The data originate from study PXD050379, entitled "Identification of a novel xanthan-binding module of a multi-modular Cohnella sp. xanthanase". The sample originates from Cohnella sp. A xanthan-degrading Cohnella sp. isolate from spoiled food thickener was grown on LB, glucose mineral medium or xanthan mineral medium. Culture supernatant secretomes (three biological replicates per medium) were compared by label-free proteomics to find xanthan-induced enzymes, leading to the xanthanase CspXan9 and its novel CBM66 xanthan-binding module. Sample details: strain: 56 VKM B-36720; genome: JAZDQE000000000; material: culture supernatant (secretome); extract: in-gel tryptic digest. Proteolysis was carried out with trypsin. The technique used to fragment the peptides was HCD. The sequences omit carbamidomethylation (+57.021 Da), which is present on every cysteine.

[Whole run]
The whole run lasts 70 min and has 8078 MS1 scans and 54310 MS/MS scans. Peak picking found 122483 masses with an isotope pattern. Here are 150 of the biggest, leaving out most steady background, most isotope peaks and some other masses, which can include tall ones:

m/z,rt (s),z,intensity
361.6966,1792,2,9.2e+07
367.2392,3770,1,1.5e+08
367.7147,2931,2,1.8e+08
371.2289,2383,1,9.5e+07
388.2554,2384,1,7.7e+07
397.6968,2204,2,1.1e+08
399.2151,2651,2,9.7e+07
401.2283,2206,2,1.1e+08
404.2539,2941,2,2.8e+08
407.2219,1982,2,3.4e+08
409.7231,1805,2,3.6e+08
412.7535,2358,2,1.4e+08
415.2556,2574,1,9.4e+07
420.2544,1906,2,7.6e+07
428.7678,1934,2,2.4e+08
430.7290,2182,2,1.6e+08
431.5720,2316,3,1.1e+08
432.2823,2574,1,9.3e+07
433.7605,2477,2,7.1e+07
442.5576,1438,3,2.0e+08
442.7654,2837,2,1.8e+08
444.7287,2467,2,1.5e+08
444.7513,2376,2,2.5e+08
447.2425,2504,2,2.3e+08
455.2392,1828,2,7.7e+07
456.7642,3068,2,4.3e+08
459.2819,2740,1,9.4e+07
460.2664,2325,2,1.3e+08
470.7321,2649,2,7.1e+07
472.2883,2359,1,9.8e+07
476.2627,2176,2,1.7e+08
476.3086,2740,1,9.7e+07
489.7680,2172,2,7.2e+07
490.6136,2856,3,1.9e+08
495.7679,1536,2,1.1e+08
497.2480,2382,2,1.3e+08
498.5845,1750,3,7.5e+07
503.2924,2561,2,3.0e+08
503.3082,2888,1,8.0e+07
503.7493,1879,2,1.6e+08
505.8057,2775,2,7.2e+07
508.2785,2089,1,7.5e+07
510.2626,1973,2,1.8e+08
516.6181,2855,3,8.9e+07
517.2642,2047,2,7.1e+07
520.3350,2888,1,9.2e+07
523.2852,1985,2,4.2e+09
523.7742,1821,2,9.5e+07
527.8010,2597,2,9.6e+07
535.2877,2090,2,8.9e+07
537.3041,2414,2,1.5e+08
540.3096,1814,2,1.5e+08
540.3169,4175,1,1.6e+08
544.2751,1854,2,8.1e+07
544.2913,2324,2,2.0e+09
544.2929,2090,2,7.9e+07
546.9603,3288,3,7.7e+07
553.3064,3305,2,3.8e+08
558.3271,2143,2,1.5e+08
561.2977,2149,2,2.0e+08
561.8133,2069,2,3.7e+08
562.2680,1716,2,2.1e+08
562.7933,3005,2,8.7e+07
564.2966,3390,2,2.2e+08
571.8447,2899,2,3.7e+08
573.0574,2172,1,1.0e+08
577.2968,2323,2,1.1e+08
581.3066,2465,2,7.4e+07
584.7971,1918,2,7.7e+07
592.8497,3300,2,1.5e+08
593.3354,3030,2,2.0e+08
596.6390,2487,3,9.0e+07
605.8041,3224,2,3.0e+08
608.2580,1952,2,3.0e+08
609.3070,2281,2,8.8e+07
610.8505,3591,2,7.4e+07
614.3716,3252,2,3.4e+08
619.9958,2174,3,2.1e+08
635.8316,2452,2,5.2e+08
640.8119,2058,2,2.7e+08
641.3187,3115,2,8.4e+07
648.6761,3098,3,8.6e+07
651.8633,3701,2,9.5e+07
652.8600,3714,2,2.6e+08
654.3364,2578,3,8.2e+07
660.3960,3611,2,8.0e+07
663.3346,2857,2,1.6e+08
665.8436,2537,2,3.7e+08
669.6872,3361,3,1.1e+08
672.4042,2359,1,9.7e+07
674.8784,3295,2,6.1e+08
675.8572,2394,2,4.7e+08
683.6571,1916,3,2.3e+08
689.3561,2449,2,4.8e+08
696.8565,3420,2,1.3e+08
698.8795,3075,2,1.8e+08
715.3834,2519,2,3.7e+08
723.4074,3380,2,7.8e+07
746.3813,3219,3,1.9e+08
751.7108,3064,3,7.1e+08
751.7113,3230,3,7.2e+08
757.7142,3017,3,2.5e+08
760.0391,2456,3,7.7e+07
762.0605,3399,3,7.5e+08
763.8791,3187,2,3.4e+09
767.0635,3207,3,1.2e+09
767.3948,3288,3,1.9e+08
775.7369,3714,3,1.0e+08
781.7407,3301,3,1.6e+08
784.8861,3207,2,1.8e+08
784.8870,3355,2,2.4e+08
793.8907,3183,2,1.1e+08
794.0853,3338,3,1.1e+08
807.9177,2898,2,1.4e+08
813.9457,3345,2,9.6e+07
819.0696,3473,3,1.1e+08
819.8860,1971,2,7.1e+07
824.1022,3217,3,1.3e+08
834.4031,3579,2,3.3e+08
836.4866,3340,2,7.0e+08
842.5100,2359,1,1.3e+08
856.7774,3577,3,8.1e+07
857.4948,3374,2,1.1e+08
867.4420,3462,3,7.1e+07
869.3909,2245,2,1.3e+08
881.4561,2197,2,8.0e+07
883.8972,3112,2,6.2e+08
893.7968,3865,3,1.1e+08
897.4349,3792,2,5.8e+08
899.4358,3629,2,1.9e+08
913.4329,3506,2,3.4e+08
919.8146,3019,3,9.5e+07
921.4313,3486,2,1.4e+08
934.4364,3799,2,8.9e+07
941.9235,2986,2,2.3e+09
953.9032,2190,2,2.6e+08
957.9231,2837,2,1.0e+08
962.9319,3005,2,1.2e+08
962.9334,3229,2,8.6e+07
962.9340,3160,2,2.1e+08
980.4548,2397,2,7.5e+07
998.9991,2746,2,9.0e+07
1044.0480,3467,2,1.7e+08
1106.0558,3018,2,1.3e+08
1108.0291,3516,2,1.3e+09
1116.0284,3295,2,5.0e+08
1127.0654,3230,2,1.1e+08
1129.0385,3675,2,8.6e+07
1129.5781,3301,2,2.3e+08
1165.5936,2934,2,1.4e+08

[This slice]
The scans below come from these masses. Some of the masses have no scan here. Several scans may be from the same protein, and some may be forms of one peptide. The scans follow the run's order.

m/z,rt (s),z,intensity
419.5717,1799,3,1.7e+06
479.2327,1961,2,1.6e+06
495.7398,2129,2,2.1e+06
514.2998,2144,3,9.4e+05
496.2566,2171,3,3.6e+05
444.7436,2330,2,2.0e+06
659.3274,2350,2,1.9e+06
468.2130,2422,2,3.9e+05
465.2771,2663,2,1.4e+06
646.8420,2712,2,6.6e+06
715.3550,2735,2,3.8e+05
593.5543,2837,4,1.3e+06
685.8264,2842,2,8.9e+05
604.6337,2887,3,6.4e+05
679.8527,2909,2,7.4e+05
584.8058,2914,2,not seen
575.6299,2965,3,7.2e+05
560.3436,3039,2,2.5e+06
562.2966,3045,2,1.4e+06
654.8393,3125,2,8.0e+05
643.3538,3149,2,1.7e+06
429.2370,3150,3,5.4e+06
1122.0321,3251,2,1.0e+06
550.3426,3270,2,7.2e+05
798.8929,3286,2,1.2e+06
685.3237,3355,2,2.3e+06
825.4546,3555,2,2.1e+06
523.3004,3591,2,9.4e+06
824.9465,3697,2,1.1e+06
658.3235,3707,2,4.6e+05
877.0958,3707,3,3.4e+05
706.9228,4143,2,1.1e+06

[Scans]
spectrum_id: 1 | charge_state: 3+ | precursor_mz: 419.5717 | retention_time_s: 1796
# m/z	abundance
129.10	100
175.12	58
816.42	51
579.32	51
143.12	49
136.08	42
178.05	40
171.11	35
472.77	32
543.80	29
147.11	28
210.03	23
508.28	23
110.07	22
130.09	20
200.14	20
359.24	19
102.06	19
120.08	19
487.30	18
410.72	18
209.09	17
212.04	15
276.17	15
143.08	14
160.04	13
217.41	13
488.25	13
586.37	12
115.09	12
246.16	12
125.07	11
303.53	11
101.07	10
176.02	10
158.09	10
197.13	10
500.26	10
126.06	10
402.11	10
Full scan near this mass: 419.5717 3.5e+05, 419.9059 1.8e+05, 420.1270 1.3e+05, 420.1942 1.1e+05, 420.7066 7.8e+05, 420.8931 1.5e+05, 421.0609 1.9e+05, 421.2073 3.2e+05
Match: VAAAKDDVQLAR [secure]
Peak annotations:
101.07 imm Q
115.09 int(AA-28)
143.08 int(AA)
143.12 a_2
158.09 y_1-17
171.11 b_2
175.12 y_1
200.14 int(AK)
246.16 y_2
359.24 y_3
472.77 y_8^2
487.30 y_4
508.28 y_9^2
543.80 y_10^2
579.32 y_11^2
586.37 y_5
816.42 y_7

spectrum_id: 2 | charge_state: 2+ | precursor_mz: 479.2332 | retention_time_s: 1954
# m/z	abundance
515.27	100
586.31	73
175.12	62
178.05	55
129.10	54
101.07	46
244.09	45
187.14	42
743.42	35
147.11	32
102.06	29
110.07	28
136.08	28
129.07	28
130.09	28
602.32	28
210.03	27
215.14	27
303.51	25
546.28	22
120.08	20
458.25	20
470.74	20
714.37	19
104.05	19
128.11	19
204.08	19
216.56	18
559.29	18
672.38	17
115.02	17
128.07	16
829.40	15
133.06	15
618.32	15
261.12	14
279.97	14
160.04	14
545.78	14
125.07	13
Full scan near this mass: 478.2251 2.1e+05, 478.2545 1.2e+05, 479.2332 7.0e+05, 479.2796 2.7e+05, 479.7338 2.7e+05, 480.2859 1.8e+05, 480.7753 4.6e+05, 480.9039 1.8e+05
Match: GADQAGPWR [secure]
Peak annotations:
101.07 a_2
129.07 b_2
175.12 y_1
244.09 b_3
458.25 y_3
515.27 y_4
586.31 y_5
714.37 y_6
829.40 y_7

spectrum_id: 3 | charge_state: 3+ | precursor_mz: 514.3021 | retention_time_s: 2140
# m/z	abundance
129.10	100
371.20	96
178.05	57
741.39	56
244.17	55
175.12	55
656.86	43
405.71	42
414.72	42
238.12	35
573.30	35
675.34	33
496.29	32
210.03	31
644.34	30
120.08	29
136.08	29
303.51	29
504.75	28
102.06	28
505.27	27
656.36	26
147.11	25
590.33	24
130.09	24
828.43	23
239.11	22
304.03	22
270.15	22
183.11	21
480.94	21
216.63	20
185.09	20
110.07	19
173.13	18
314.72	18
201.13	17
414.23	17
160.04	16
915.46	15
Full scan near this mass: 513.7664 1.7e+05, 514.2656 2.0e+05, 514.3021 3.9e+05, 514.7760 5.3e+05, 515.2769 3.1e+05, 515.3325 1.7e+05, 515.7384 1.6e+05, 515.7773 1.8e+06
Match: unassigned

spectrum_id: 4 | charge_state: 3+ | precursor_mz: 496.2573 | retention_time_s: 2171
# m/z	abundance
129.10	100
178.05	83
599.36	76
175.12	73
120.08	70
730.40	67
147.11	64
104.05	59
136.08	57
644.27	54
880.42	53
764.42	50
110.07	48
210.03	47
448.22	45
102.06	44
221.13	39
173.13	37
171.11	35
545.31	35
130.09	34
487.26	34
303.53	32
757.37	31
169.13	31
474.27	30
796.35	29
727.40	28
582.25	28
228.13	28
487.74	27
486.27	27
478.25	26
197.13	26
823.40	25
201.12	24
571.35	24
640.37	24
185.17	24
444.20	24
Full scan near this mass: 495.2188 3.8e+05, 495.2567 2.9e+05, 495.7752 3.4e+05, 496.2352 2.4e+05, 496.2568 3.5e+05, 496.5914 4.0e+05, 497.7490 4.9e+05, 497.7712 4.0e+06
Match: RIESIMIAEHCK [secure]
Peak annotations:
102.06 imm E
104.05 imm M
110.07 imm H
129.10 y_1-18
130.09 y_1-17
147.11 y_1
444.20 y_3
486.27 b_4
571.35 a_5
599.36 b_5
644.27 y_5
730.40 b_6
757.37 y_6

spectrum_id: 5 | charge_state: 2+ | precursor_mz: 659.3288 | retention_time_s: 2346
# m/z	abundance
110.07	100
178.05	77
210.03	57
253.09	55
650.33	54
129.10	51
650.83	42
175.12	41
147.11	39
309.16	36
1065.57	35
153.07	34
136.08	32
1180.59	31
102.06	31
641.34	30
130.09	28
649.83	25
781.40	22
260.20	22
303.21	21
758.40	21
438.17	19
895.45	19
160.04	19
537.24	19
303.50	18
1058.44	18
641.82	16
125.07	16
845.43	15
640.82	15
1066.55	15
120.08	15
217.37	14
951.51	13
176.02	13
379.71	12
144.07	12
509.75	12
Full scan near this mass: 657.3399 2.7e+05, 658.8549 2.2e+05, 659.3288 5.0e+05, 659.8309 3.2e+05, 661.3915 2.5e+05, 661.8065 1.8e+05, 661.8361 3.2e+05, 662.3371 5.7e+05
Match: no confident match

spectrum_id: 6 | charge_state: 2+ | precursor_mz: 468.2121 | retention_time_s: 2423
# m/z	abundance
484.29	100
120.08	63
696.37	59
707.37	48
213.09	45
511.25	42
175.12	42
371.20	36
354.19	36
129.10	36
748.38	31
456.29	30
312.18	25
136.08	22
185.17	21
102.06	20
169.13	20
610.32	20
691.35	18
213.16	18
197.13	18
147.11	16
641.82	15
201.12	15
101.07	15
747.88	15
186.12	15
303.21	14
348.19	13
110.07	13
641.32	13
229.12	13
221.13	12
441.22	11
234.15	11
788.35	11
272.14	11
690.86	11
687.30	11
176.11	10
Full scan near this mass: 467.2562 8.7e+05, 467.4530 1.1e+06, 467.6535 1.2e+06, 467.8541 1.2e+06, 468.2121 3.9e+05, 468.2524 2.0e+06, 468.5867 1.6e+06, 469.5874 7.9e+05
Match: FTDFYDK [probable]
Peak annotations:
120.08 imm F
129.10 y_1-18
136.08 imm Y
147.11 y_1
221.13 a_2
687.30 y_5
788.35 y_6
Looks chimeric with: RDVLPDPVYNSK, charge 3, m/z 468.25; its peaks: y_2 234.15, b_2 272.14, y_3 348.19, b_3 371.20, b_4 484.29, y_4 511.25, y_5 610.32, b_6 696.37, y_6 707.37

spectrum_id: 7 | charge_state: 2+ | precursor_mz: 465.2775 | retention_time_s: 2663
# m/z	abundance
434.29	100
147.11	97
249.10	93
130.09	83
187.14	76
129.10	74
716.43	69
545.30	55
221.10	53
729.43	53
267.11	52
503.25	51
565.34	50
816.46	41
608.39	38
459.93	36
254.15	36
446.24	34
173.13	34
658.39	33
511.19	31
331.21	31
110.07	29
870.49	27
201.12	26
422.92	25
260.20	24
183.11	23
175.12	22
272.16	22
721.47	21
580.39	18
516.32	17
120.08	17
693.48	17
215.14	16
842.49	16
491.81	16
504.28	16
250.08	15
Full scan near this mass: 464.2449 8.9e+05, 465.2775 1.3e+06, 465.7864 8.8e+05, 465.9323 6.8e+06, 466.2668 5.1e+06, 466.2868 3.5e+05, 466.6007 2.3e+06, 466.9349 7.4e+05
Match: LSALVDVGR [secure]
Peak annotations:
173.13 a_2
175.12 y_1
183.11 b_2-18
201.12 b_2
254.15 b_3-18
272.16 b_3
331.21 y_3
446.24 y_4
545.30 y_5
658.39 y_6
729.43 y_7
816.46 y_8

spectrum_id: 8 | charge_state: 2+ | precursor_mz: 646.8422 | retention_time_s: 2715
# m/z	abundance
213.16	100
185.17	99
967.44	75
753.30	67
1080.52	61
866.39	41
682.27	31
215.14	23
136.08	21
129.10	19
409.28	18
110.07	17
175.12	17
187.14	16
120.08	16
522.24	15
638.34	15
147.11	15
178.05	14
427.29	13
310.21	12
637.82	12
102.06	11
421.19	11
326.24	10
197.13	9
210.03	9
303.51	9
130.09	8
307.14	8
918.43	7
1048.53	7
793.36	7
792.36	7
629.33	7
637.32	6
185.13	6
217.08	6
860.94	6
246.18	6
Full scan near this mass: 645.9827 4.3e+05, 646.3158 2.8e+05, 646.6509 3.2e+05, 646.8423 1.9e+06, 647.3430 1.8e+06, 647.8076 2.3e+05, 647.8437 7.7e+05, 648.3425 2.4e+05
Match: VIITLACTNCK [secure]
Peak annotations:
129.10 y_1-18
130.09 y_1-17
147.11 y_1
185.13 int(LA)
185.17 a_2
187.14 int(IT-28)
197.13 int(IT-18)
213.16 b_2
215.14 int(IT)
307.14 y_2
326.24 b_3
409.28 b_4-18
421.19 y_3
427.29 b_4
522.24 y_4
682.27 y_5
753.30 y_6
866.39 y_7
967.44 y_8
1080.52 y_9

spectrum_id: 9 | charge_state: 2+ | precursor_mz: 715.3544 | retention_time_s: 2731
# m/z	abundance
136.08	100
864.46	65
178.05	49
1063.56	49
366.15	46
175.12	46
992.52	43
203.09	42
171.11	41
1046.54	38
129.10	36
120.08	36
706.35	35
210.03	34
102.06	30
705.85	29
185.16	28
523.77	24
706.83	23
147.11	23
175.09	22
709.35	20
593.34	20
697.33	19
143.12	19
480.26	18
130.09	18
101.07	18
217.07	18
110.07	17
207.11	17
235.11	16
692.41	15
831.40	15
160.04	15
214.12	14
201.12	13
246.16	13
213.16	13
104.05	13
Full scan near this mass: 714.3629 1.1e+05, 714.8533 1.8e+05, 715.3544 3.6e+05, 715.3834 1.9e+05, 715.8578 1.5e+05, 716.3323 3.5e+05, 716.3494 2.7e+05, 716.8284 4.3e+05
Match: MAYAEGDVIAYAR [probable]
Peak annotations:
102.06 imm E
104.05 imm M
136.08 imm Y
175.09 a_2
175.12 y_1
185.16 int(VI-28)
203.09 b_2
207.11 int(AY-28)
213.16 int(VI)
235.11 int(AY)
246.16 y_2
366.15 b_3
480.26 y_4
523.77 y_10-18^2
593.34 y_5
692.41 y_6
706.83 parent-17^2
864.46 y_8
1046.54 y_10-18

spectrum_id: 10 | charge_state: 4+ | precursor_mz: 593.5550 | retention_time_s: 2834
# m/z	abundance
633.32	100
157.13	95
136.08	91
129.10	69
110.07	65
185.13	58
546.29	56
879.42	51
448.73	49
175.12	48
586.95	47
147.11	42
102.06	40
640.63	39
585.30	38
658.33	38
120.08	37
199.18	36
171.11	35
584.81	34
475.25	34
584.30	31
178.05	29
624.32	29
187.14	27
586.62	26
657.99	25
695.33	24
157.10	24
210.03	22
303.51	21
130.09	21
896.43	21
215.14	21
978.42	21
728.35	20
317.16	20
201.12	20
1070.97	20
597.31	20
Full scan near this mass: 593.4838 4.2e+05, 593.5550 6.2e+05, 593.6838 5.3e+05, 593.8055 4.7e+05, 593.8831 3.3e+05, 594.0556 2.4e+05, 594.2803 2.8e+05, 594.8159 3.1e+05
Match: LGVETIAVDRYEGAPAMHVADR at M+1 [probable]
Peak annotations:
102.06 imm E
110.07 imm H
136.08 imm Y
171.11 b_2
175.12 y_1
448.73 y_8^2
586.62 y_16^3
586.95 y_16^3+i
597.31 y_5
624.32 y_17^3
657.99 y_18^3
658.33 y_18^3+i
728.35 y_6
879.42 y_16^2
896.43 y_8

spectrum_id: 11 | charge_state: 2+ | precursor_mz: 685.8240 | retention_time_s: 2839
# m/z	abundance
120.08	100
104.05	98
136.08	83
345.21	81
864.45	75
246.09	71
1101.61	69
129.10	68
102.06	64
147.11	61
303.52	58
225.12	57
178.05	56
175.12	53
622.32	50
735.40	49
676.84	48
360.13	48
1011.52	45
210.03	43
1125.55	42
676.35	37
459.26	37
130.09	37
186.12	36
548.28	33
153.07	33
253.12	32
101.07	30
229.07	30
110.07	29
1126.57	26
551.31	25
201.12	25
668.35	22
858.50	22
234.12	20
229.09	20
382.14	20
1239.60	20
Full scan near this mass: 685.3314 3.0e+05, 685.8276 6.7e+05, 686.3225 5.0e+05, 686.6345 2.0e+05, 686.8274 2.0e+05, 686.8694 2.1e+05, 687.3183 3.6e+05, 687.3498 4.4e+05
Match: MNNFELYNPTK [secure]
Peak annotations:
102.06 imm E
104.05 imm M
120.08 imm F
129.10 y_1-18
130.09 y_1-17
136.08 imm Y
147.11 y_1
229.07 b_2-17
229.09 int(NN)
246.09 b_2
345.21 y_3
360.13 b_3
459.26 y_4
622.32 y_5
735.40 y_6
864.45 y_7
1011.52 y_8
1239.60 y_10

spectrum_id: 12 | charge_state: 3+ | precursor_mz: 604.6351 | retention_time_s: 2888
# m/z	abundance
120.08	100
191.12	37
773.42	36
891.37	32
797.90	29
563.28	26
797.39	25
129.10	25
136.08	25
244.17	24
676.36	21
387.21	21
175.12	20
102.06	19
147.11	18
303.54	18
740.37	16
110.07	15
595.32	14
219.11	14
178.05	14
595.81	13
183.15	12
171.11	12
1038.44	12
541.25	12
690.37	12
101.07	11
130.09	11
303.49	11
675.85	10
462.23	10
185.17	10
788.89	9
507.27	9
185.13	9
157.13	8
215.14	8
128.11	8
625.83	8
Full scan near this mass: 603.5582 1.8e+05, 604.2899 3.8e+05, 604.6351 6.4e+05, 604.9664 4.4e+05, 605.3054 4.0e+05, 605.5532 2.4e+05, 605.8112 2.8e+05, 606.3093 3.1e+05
Match: AFNETLESIREDYPK [probable]
Peak annotations:
102.06 imm E
120.08 imm F
129.10 y_1-18
130.09 y_1-17
136.08 imm Y
147.11 y_1
191.12 a_2
219.11 b_2
244.17 y_2
675.85 y_11^2
740.37 y_12^2
788.89 y_13-17^2
797.39 y_13^2
797.90 y_13^2+i
Looks chimeric with: RPGGFCTDFPLTGETR, charge 3, m/z 604.29; its peaks: y_1 175.12, y_4 462.23, y_5 563.28, y_6 676.36, y_7 773.42, b_8 891.37, b_9 1038.44

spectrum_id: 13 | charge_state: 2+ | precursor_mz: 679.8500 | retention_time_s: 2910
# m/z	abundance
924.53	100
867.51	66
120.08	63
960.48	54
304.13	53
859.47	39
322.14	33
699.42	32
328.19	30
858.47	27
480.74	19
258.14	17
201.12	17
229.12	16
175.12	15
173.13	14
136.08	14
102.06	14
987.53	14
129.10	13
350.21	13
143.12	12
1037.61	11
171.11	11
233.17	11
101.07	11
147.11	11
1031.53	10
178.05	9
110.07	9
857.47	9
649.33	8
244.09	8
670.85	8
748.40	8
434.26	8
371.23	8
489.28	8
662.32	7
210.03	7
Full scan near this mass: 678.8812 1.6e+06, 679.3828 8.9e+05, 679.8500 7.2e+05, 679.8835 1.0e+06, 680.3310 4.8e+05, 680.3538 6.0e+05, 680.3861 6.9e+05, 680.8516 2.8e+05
Match: LDVAPDVSAGTWK [secure]
Peak annotations:
129.10 y_1-18
147.11 y_1
201.12 a_2
229.12 b_2
258.14 int(VSA)
328.19 b_3
480.74 y_9^2
649.33 y_6
670.85 parent-18^2
748.40 y_7
960.48 y_9
1031.53 y_10
Looks chimeric with: SSFIGPAPISQVR, charge 2, m/z 679.88; its peaks: y_1 175.12, b_3 322.14, y_4 489.28, y_6 699.42, y_8 867.51, y_9 924.53, y_10 1037.61

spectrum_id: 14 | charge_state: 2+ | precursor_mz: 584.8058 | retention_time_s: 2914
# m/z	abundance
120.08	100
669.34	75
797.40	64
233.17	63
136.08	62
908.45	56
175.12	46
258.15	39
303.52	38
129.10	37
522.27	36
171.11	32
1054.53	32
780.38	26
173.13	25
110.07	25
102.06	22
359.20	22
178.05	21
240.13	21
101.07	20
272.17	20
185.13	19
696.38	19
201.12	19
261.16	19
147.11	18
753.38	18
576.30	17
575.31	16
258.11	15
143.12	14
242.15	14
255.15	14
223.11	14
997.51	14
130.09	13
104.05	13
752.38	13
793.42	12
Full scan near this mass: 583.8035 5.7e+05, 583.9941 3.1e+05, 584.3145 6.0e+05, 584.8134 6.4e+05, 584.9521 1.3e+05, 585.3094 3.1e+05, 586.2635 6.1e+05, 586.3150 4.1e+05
Match: FLDDDFLRK [uncertain]
Peak annotations:
120.08 imm F
129.10 y_1-18
130.09 y_1-17
147.11 y_1
233.17 a_2
261.16 b_2
793.42 y_6
908.45 y_7

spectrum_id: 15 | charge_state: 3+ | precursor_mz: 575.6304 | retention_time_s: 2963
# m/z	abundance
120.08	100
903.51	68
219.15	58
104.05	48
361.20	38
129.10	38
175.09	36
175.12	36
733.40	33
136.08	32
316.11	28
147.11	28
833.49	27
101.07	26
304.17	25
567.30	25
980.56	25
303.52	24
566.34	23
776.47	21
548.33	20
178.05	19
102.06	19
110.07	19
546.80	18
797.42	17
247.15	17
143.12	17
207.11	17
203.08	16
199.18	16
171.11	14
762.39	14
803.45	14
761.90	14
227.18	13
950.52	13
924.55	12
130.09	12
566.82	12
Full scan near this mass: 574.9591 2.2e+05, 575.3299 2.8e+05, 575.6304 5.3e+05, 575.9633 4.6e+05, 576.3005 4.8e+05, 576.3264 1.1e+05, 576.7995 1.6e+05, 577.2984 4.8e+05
Match: MADEAVQFGPIGSFKK [probable]
Peak annotations:
101.07 imm Q
102.06 imm E
104.05 imm M
120.08 imm F
129.10 y_1-18
130.09 y_1-17
147.11 y_1
175.09 a_2
203.08 b_2
316.11 int(ADE)
548.33 y_5-18
566.34 y_5
761.90 y_14^2
776.47 y_7
797.42 y_15^2
833.49 y_8
980.56 y_9

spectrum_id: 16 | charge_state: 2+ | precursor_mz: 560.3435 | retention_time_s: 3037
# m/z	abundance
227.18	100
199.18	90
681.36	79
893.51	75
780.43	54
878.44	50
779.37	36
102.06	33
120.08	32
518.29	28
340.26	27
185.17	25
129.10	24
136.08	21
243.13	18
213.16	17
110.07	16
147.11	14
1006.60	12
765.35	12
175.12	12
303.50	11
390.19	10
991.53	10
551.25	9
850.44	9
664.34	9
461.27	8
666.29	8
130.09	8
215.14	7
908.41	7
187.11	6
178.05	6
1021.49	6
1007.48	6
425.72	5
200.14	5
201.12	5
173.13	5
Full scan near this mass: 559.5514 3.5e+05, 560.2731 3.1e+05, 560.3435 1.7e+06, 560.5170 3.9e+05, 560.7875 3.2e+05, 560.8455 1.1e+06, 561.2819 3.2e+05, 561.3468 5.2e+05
Match: ILLVYGGGSIK [secure]
Peak annotations:
129.10 y_1-18
130.09 y_1-17
136.08 imm Y
147.11 y_1
173.13 int(SI-28)
185.17 int(LV-28)
199.18 a_2
201.12 int(SI)
213.16 int(LV)
227.18 b_2
340.26 b_3
461.27 y_5
518.29 y_6
681.36 y_7
780.43 y_8
893.51 y_9
1006.60 y_10

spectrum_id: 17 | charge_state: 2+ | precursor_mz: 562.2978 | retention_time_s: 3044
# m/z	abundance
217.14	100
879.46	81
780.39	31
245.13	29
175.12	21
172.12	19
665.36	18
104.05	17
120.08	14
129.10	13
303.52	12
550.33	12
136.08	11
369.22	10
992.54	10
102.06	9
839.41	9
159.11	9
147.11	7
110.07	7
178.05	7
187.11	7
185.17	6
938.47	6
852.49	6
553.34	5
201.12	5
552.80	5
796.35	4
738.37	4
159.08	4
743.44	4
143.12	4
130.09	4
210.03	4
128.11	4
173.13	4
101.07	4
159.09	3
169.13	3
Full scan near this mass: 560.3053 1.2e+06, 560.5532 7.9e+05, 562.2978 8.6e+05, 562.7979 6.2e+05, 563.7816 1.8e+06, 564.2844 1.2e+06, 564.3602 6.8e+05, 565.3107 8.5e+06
Match: MIVDDYVLR [secure]
Peak annotations:
104.05 imm M
136.08 imm Y
175.12 y_1
217.14 a_2
245.13 b_2
550.33 y_4
665.36 y_5
780.39 y_6
879.46 y_7
992.54 y_8

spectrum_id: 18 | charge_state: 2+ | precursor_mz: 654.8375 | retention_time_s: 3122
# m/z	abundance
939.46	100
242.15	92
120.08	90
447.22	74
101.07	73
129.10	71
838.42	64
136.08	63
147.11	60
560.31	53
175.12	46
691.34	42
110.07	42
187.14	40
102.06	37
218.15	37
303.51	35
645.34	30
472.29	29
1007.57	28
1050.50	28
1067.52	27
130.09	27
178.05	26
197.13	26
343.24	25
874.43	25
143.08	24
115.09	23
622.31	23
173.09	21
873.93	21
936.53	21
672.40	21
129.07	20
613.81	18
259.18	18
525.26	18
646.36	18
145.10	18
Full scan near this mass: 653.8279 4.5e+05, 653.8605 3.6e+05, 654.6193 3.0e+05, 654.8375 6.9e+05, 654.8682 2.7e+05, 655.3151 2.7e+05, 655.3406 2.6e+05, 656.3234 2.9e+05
Match: GALQTFMIGGDAK [secure]
Peak annotations:
101.07 a_2
120.08 imm F
129.07 b_2
129.10 y_1-18
130.09 y_1-17
147.11 y_1
218.15 y_2
242.15 b_3
447.22 y_5
525.26 y_10-18^2
560.31 y_6
691.34 y_7
838.42 y_8
939.46 y_9
1050.50 y_10-17
1067.52 y_10

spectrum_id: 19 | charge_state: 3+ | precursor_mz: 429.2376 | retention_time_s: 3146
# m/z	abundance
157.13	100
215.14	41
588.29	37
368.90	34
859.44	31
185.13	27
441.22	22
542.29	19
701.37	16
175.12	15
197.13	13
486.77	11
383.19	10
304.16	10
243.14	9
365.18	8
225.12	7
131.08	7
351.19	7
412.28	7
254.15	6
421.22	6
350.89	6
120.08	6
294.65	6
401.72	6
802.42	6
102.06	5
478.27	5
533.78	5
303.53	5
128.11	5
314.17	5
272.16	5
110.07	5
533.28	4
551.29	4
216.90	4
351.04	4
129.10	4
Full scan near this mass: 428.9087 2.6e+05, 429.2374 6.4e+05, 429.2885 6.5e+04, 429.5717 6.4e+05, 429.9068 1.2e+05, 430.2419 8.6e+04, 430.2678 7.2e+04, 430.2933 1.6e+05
Match: AIELGTLFHER [secure]
Peak annotations:
102.06 imm E
110.07 imm H
120.08 imm F
157.13 a_2
175.12 y_1
185.13 b_2
197.13 int(TL-18)
215.14 int(TL)
225.12 int(IE-18)
243.14 int(IE)
254.15 int(LGT-18)
272.16 int(LGT)
294.65 y_4^2
304.16 y_2
314.17 b_3
351.19 y_5^2
401.72 y_6^2
421.22 y_7-18^2
441.22 y_3
486.77 y_8^2
542.29 y_9-18^2
551.29 y_9^2
588.29 y_4
701.37 y_5
802.42 y_6
859.44 y_7

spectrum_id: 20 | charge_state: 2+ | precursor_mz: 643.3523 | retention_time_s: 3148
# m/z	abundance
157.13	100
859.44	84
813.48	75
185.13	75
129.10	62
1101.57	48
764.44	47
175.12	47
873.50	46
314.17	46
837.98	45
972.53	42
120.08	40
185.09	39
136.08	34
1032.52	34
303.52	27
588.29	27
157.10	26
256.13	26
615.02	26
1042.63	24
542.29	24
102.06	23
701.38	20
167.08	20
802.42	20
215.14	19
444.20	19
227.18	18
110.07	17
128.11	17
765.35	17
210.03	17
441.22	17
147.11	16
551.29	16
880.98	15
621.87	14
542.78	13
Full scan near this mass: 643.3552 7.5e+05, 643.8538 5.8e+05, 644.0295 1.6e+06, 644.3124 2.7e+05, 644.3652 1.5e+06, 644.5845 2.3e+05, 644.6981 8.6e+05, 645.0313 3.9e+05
The same neutral mass as scan 19, in a different charge state and at about the same time. Recurring here: that scan's b_3, y_1, y_3, y_4, y_5, y_6, y_7 and y_9^2.
Match: AIELGTLFHER [secure]
Peak annotations:
102.06 imm E
110.07 imm H
120.08 imm F
157.13 a_2
175.12 y_1
185.13 b_2
215.14 int(TL)
314.17 b_3
441.22 y_3
542.29 y_9-18^2
542.78 y_9-17^2
551.29 y_9^2
588.29 y_4
701.38 y_5
802.42 y_6
859.44 y_7
972.53 y_8
1101.57 y_9

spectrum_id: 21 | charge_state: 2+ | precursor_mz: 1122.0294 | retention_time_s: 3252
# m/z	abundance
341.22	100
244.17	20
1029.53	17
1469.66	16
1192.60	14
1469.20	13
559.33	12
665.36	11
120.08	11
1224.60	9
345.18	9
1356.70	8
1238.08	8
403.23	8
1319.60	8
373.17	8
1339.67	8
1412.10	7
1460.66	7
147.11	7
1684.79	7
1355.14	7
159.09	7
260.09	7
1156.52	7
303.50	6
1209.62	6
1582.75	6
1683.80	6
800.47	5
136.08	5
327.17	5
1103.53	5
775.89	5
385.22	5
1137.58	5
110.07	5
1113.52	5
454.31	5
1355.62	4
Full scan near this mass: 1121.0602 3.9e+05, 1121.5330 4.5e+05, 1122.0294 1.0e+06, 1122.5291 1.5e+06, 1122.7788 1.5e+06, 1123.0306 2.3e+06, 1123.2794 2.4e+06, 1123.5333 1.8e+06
Match: TDGVWTNEFYGGDLQGVQQK at M+1 [secure]
Peak annotations:
120.08 imm F
136.08 imm Y
147.11 y_1
159.09 imm W
345.18 a_4
373.17 b_4
385.22 y_3-18
403.23 y_3
800.47 y_7
1029.53 y_10
1192.60 y_11
1339.67 y_12
1582.75 y_14
1683.80 y_15

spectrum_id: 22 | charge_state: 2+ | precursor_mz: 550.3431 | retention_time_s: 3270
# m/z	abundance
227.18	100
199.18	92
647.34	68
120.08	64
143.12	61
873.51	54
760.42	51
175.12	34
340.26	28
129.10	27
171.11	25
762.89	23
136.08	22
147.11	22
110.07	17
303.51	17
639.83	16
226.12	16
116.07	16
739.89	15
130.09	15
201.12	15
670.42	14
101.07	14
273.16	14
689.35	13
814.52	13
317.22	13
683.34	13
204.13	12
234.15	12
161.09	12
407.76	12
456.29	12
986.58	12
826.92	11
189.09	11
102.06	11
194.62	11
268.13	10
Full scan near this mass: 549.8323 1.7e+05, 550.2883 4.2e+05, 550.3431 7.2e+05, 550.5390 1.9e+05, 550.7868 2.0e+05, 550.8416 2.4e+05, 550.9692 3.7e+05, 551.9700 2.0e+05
Match: LLLLGSGELGK [secure]
Peak annotations:
102.06 imm E
129.10 y_1-18
130.09 y_1-17
143.12 int(LG-28)
147.11 y_1
171.11 int(LG)
199.18 a_2
204.13 y_2
227.18 b_2
317.22 y_3
340.26 b_3
647.34 y_7
760.42 y_8
873.51 y_9

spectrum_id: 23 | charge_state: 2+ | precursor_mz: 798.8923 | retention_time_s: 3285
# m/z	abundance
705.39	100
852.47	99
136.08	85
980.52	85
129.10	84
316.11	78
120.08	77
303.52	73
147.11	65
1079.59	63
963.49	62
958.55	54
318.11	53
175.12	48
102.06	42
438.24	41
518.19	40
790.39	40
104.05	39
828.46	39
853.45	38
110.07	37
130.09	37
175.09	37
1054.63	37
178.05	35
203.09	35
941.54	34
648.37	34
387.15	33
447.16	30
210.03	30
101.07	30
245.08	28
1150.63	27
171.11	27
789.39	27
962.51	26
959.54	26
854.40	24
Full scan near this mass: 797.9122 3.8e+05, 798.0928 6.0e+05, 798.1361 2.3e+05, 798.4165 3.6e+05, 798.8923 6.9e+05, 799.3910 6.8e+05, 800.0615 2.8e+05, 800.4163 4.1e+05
Against scan 15, this peptide measures about 128.10 Da lighter. Recurring here: scan 15's b_2 and y_1. Shifted by that mass: scan 15's y_5 to 438.24 (y_4 here), y_7 to 648.37 (y_6 here), y_8 to 705.39 (y_7 here), y_9 to 852.47 (y_8 here).
Match: MADEAVQFGPIGSFK [secure]
Peak annotations:
101.07 imm Q
102.06 imm E
104.05 imm M
120.08 imm F
129.10 y_1-18
130.09 y_1-17
147.11 y_1
171.11 int(AV)
175.09 a_2
203.09 b_2
245.08 int(DE)
316.11 int(ADE)
318.11 b_3
387.15 int(ADEA)
438.24 y_4
447.16 b_4
518.19 b_5
648.37 y_6
705.39 y_7
852.47 y_8
962.51 y_9-18
963.49 y_9-17
980.52 y_9
1079.59 y_10
1150.63 y_11

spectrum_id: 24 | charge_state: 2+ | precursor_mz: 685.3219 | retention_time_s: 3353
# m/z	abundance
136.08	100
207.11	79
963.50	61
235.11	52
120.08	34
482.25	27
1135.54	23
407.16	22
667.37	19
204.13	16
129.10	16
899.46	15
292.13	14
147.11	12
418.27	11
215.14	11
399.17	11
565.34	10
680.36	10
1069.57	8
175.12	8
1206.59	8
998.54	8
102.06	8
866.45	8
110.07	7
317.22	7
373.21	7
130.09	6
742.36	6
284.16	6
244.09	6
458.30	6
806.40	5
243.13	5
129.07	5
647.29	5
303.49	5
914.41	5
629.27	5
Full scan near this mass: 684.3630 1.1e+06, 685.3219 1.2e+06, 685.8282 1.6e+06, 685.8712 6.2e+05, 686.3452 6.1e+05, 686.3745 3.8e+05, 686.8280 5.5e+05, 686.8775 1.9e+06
Match: YAGDPWDFTIGK [probable]
Peak annotations:
120.08 imm F
129.07 int(AG)
129.10 y_1-18
130.09 y_1-17
136.08 imm Y
147.11 y_1
204.13 y_2
207.11 a_2
215.14 int(TI)
235.11 b_2
244.09 int(AGD)
292.13 b_3
317.22 y_3
399.17 int(DPW)
407.16 b_4
418.27 y_4
482.25 y_8^2
565.34 y_5
647.29 int(PWDFT)
680.36 y_6
866.45 y_7
963.50 y_8
1135.54 y_10
1206.59 y_11

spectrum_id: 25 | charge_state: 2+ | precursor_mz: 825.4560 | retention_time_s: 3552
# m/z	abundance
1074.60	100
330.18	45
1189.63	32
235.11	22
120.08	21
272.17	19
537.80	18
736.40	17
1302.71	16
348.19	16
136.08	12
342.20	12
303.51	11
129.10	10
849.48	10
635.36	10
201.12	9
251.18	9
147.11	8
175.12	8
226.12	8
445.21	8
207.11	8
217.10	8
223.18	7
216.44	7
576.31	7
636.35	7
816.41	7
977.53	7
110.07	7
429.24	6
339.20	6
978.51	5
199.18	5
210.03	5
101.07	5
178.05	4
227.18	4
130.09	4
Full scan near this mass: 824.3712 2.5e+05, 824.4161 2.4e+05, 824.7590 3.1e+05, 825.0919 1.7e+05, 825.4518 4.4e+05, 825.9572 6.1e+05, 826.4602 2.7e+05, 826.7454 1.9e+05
Match: not identified

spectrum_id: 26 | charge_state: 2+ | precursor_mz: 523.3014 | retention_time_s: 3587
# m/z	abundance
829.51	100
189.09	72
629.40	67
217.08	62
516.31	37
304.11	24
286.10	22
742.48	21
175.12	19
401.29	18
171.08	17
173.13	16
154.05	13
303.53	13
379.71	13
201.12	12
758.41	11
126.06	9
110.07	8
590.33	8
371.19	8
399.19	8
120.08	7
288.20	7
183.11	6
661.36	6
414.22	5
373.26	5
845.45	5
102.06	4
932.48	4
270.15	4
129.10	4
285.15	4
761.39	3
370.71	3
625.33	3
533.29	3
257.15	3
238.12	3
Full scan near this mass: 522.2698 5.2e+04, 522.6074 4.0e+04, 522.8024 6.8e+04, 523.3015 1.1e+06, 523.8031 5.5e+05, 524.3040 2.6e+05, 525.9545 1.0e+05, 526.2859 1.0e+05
Match: SESLLDLIR [secure]
Peak annotations:
102.06 imm E
173.13 int(SL-28)
175.12 y_1
183.11 int(SL-18)
189.09 a_2
201.12 int(SL)
217.08 b_2
286.10 b_3-18
288.20 y_2
304.11 b_3
399.19 b_4-18
401.29 y_3
516.31 y_4
629.40 y_5
742.48 y_6
829.51 y_7

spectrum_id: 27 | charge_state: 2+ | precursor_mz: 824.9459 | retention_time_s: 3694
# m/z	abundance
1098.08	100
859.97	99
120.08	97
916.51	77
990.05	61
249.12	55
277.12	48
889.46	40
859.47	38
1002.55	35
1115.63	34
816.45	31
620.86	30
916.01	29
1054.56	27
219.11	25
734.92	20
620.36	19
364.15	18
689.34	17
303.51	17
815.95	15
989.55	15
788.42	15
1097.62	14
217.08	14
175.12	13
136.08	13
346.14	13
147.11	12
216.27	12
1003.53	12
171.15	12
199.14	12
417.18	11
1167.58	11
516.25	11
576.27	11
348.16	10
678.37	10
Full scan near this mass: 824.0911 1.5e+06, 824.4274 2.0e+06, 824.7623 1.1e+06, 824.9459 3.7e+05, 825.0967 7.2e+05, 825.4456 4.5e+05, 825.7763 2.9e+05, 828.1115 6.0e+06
Match: FAESVLLTVIENGEK [secure]
Peak annotations:
120.08 imm F
147.11 y_1
219.11 b_2
348.16 b_3
417.18 b_4-18
516.25 b_5-18
576.27 y_5
689.34 y_6
788.42 y_7
889.46 y_8
1002.55 y_9
1097.62 y_10-18
1115.63 y_10

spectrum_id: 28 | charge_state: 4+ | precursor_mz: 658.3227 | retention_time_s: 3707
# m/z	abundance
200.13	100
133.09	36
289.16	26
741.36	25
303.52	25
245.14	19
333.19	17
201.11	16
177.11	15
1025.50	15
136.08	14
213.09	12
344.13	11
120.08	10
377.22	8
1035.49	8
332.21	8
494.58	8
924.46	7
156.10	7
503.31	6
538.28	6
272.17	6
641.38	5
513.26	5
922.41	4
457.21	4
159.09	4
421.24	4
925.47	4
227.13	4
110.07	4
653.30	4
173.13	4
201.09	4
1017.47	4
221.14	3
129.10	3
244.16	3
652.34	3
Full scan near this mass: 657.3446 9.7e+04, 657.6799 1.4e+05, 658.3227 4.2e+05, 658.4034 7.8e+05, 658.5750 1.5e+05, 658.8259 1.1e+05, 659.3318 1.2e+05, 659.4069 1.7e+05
Match: EKEEWGYLIPDMITGTLDEHPR at M+1 [probable]
Peak annotations:
110.07 imm H
136.08 imm Y
159.09 imm W
272.17 y_2
344.13 int(PDM)
457.21 int(IPDM)
494.58 y_13^3
513.26 y_9^2
538.28 y_4
653.30 y_5
741.36 y_13^2
922.41 b_7
924.46 y_8
1017.47 b_8-18
1025.50 y_9
1035.49 b_8

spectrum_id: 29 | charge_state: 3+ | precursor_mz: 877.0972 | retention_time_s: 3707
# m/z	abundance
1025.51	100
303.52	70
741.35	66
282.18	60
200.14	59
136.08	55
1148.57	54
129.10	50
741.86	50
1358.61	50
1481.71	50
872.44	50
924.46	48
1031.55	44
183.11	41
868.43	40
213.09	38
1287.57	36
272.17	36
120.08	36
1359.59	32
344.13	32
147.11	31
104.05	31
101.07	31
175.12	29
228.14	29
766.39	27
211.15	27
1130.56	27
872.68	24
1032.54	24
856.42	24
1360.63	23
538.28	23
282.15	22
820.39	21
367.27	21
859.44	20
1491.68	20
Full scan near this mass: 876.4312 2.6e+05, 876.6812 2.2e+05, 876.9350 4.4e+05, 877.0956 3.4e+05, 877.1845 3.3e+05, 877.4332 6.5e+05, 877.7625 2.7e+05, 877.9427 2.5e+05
Match: EKEEWGYLIPDMITGTLDEHPR [probable]
Peak annotations:
104.05 imm M
136.08 imm Y
175.12 y_1
272.17 y_2
344.13 int(PDM)
538.28 y_4
741.35 y_13^2
766.39 y_6
924.46 y_8
1025.51 y_9
1130.56 b_9-18
1148.57 b_9
1360.63 b_11
1481.71 y_13
1491.68 b_12

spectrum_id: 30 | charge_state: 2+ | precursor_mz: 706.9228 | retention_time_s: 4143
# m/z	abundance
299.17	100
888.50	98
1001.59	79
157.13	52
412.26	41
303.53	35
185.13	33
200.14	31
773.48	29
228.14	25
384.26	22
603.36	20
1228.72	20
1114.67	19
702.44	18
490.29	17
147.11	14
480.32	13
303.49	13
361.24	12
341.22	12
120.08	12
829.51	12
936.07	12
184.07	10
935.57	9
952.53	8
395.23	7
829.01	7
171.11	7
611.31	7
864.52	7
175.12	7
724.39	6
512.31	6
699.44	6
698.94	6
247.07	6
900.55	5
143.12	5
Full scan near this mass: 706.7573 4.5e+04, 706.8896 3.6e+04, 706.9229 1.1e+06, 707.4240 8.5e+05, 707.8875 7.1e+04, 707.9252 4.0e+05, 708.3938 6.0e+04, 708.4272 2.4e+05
Match: ALNLLDAVIETIK [secure]
Peak annotations:
143.12 int(AV-28)
147.11 y_1
157.13 a_2
171.11 int(AV)
185.13 b_2
200.14 int(LN-28)
228.14 int(LN)
299.17 b_3
341.22 int(LNL)
361.24 y_3
384.26 a_4
395.23 b_4-17
412.26 b_4
490.29 y_4
702.44 y_6
773.48 y_7
888.50 y_8
1001.59 y_9
1114.67 y_10
1228.72 y_11

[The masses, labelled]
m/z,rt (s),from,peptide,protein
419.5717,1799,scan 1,VAAAKDDVQLAR,Alpha-amylase family glycosyl hydrolase (A0ABT6TQH7)
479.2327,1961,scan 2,GADQAGPWR,Aldolase catalytic domain-containing protein (A0ABT6TCN5)
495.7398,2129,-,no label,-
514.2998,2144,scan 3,no label,-
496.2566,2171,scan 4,RIESIMIAEHCK,gmk
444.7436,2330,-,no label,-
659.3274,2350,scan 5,no label,-
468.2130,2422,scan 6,FTDFYDK,Aldolase catalytic domain-containing protein (A0ABT6TCN5)
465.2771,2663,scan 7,LSALVDVGR,Aldolase catalytic domain-containing protein (A0ABT6TCN5)
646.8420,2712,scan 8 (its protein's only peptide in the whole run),VIITLACTNCK,rpmG (rests on one peptide)
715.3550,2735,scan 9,MAYAEGDVIAYAR,Alpha-amylase family glycosyl hydrolase (A0ABT6TQH7)
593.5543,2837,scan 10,LGVETIAVDRYEGAPAMHVADR at M+1,purT
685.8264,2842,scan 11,MNNFELYNPTK,Iron-containing alcohol dehydrogenase (A0ABT6TAZ6)
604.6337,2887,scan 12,AFNETLESIREDYPK,Alpha-amylase family glycosyl hydrolase (A0ABT6TQH7)
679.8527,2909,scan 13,LDVAPDVSAGTWK,Alpha-amylase family glycosyl hydrolase (A0ABT6TQH7)
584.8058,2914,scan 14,FLDDDFLRK (uncertain),"Aldolase catalytic domain-containing protein (A0ABT6TCN5), if the peptide is right"
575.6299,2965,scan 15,MADEAVQFGPIGSFKK,Iron-containing alcohol dehydrogenase (A0ABT6TAZ6)
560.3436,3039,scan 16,ILLVYGGGSIK,Iron-containing alcohol dehydrogenase (A0ABT6TAZ6)
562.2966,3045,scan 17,MIVDDYVLR,Alpha-amylase family glycosyl hydrolase (A0ABT6TQH7)
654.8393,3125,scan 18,GALQTFMIGGDAK,Alpha-amylase family glycosyl hydrolase (A0ABT6TQH7)
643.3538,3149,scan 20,AIELGTLFHER,Aldolase catalytic domain-containing protein (A0ABT6TCN5)
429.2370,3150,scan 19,AIELGTLFHER,Aldolase catalytic domain-containing protein (A0ABT6TCN5)
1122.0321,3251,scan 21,TDGVWTNEFYGGDLQGVQQK at M+1,Alpha-amylase family glycosyl hydrolase (A0ABT6TQH7)
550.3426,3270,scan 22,LLLLGSGELGK,purT
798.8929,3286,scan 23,MADEAVQFGPIGSFK,Iron-containing alcohol dehydrogenase (A0ABT6TAZ6)
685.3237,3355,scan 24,YAGDPWDFTIGK,Iron-containing alcohol dehydrogenase (A0ABT6TAZ6)
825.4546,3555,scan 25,no label,-
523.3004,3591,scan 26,SESLLDLIR,Aldolase catalytic domain-containing protein (A0ABT6TCN5)
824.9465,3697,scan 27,FAESVLLTVIENGEK,Iron-containing alcohol dehydrogenase (A0ABT6TAZ6)
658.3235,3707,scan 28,EKEEWGYLIPDMITGTLDEHPR at M+1,Aldolase catalytic domain-containing protein (A0ABT6TCN5)
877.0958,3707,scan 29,EKEEWGYLIPDMITGTLDEHPR,Aldolase catalytic domain-containing protein (A0ABT6TCN5)
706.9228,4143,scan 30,ALNLLDAVIETIK,gyrA

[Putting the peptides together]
- Scans 1, 9, 12, 13, 17, 18 and 21: 7 peptides of Alpha-amylase family glycosyl hydrolase (KB449_26665, A0ABT6TQH7, Cohnella hashimotonis). These scans cover residues 293-304, 490-509, 767-779, 831-858, 985-997 and 1489-1497 of its 2008 residues.
- Scans 2, 6, 7, 19, 20, 26, 28 and 29: 6 peptides of Aldolase catalytic domain-containing protein (KB449_06480, A0ABT6TCN5, Cohnella hashimotonis). These scans cover residues 61-69, 88-96, 106-114, 125-135, 271-292 and 306-312 of its 322 residues. Scan 14 may belong here too.
- Scans 10 and 22: 2 peptides of Formate-dependent phosphoribosylglycinamide formyltransferase (purT, A0ABT6TTI3, Cohnella hashimotonis). These scans cover residues 7-17 and 26-47 of its 386 residues.
- Scans 11, 15, 16, 23, 24 and 27: 6 peptides of Iron-containing alcohol dehydrogenase (KB449_03530, A0ABT6TAZ6, Cohnella hashimotonis). These scans cover residues 1-11, 33-43, 113-124, 216-230 and 358-373 of its 387 residues.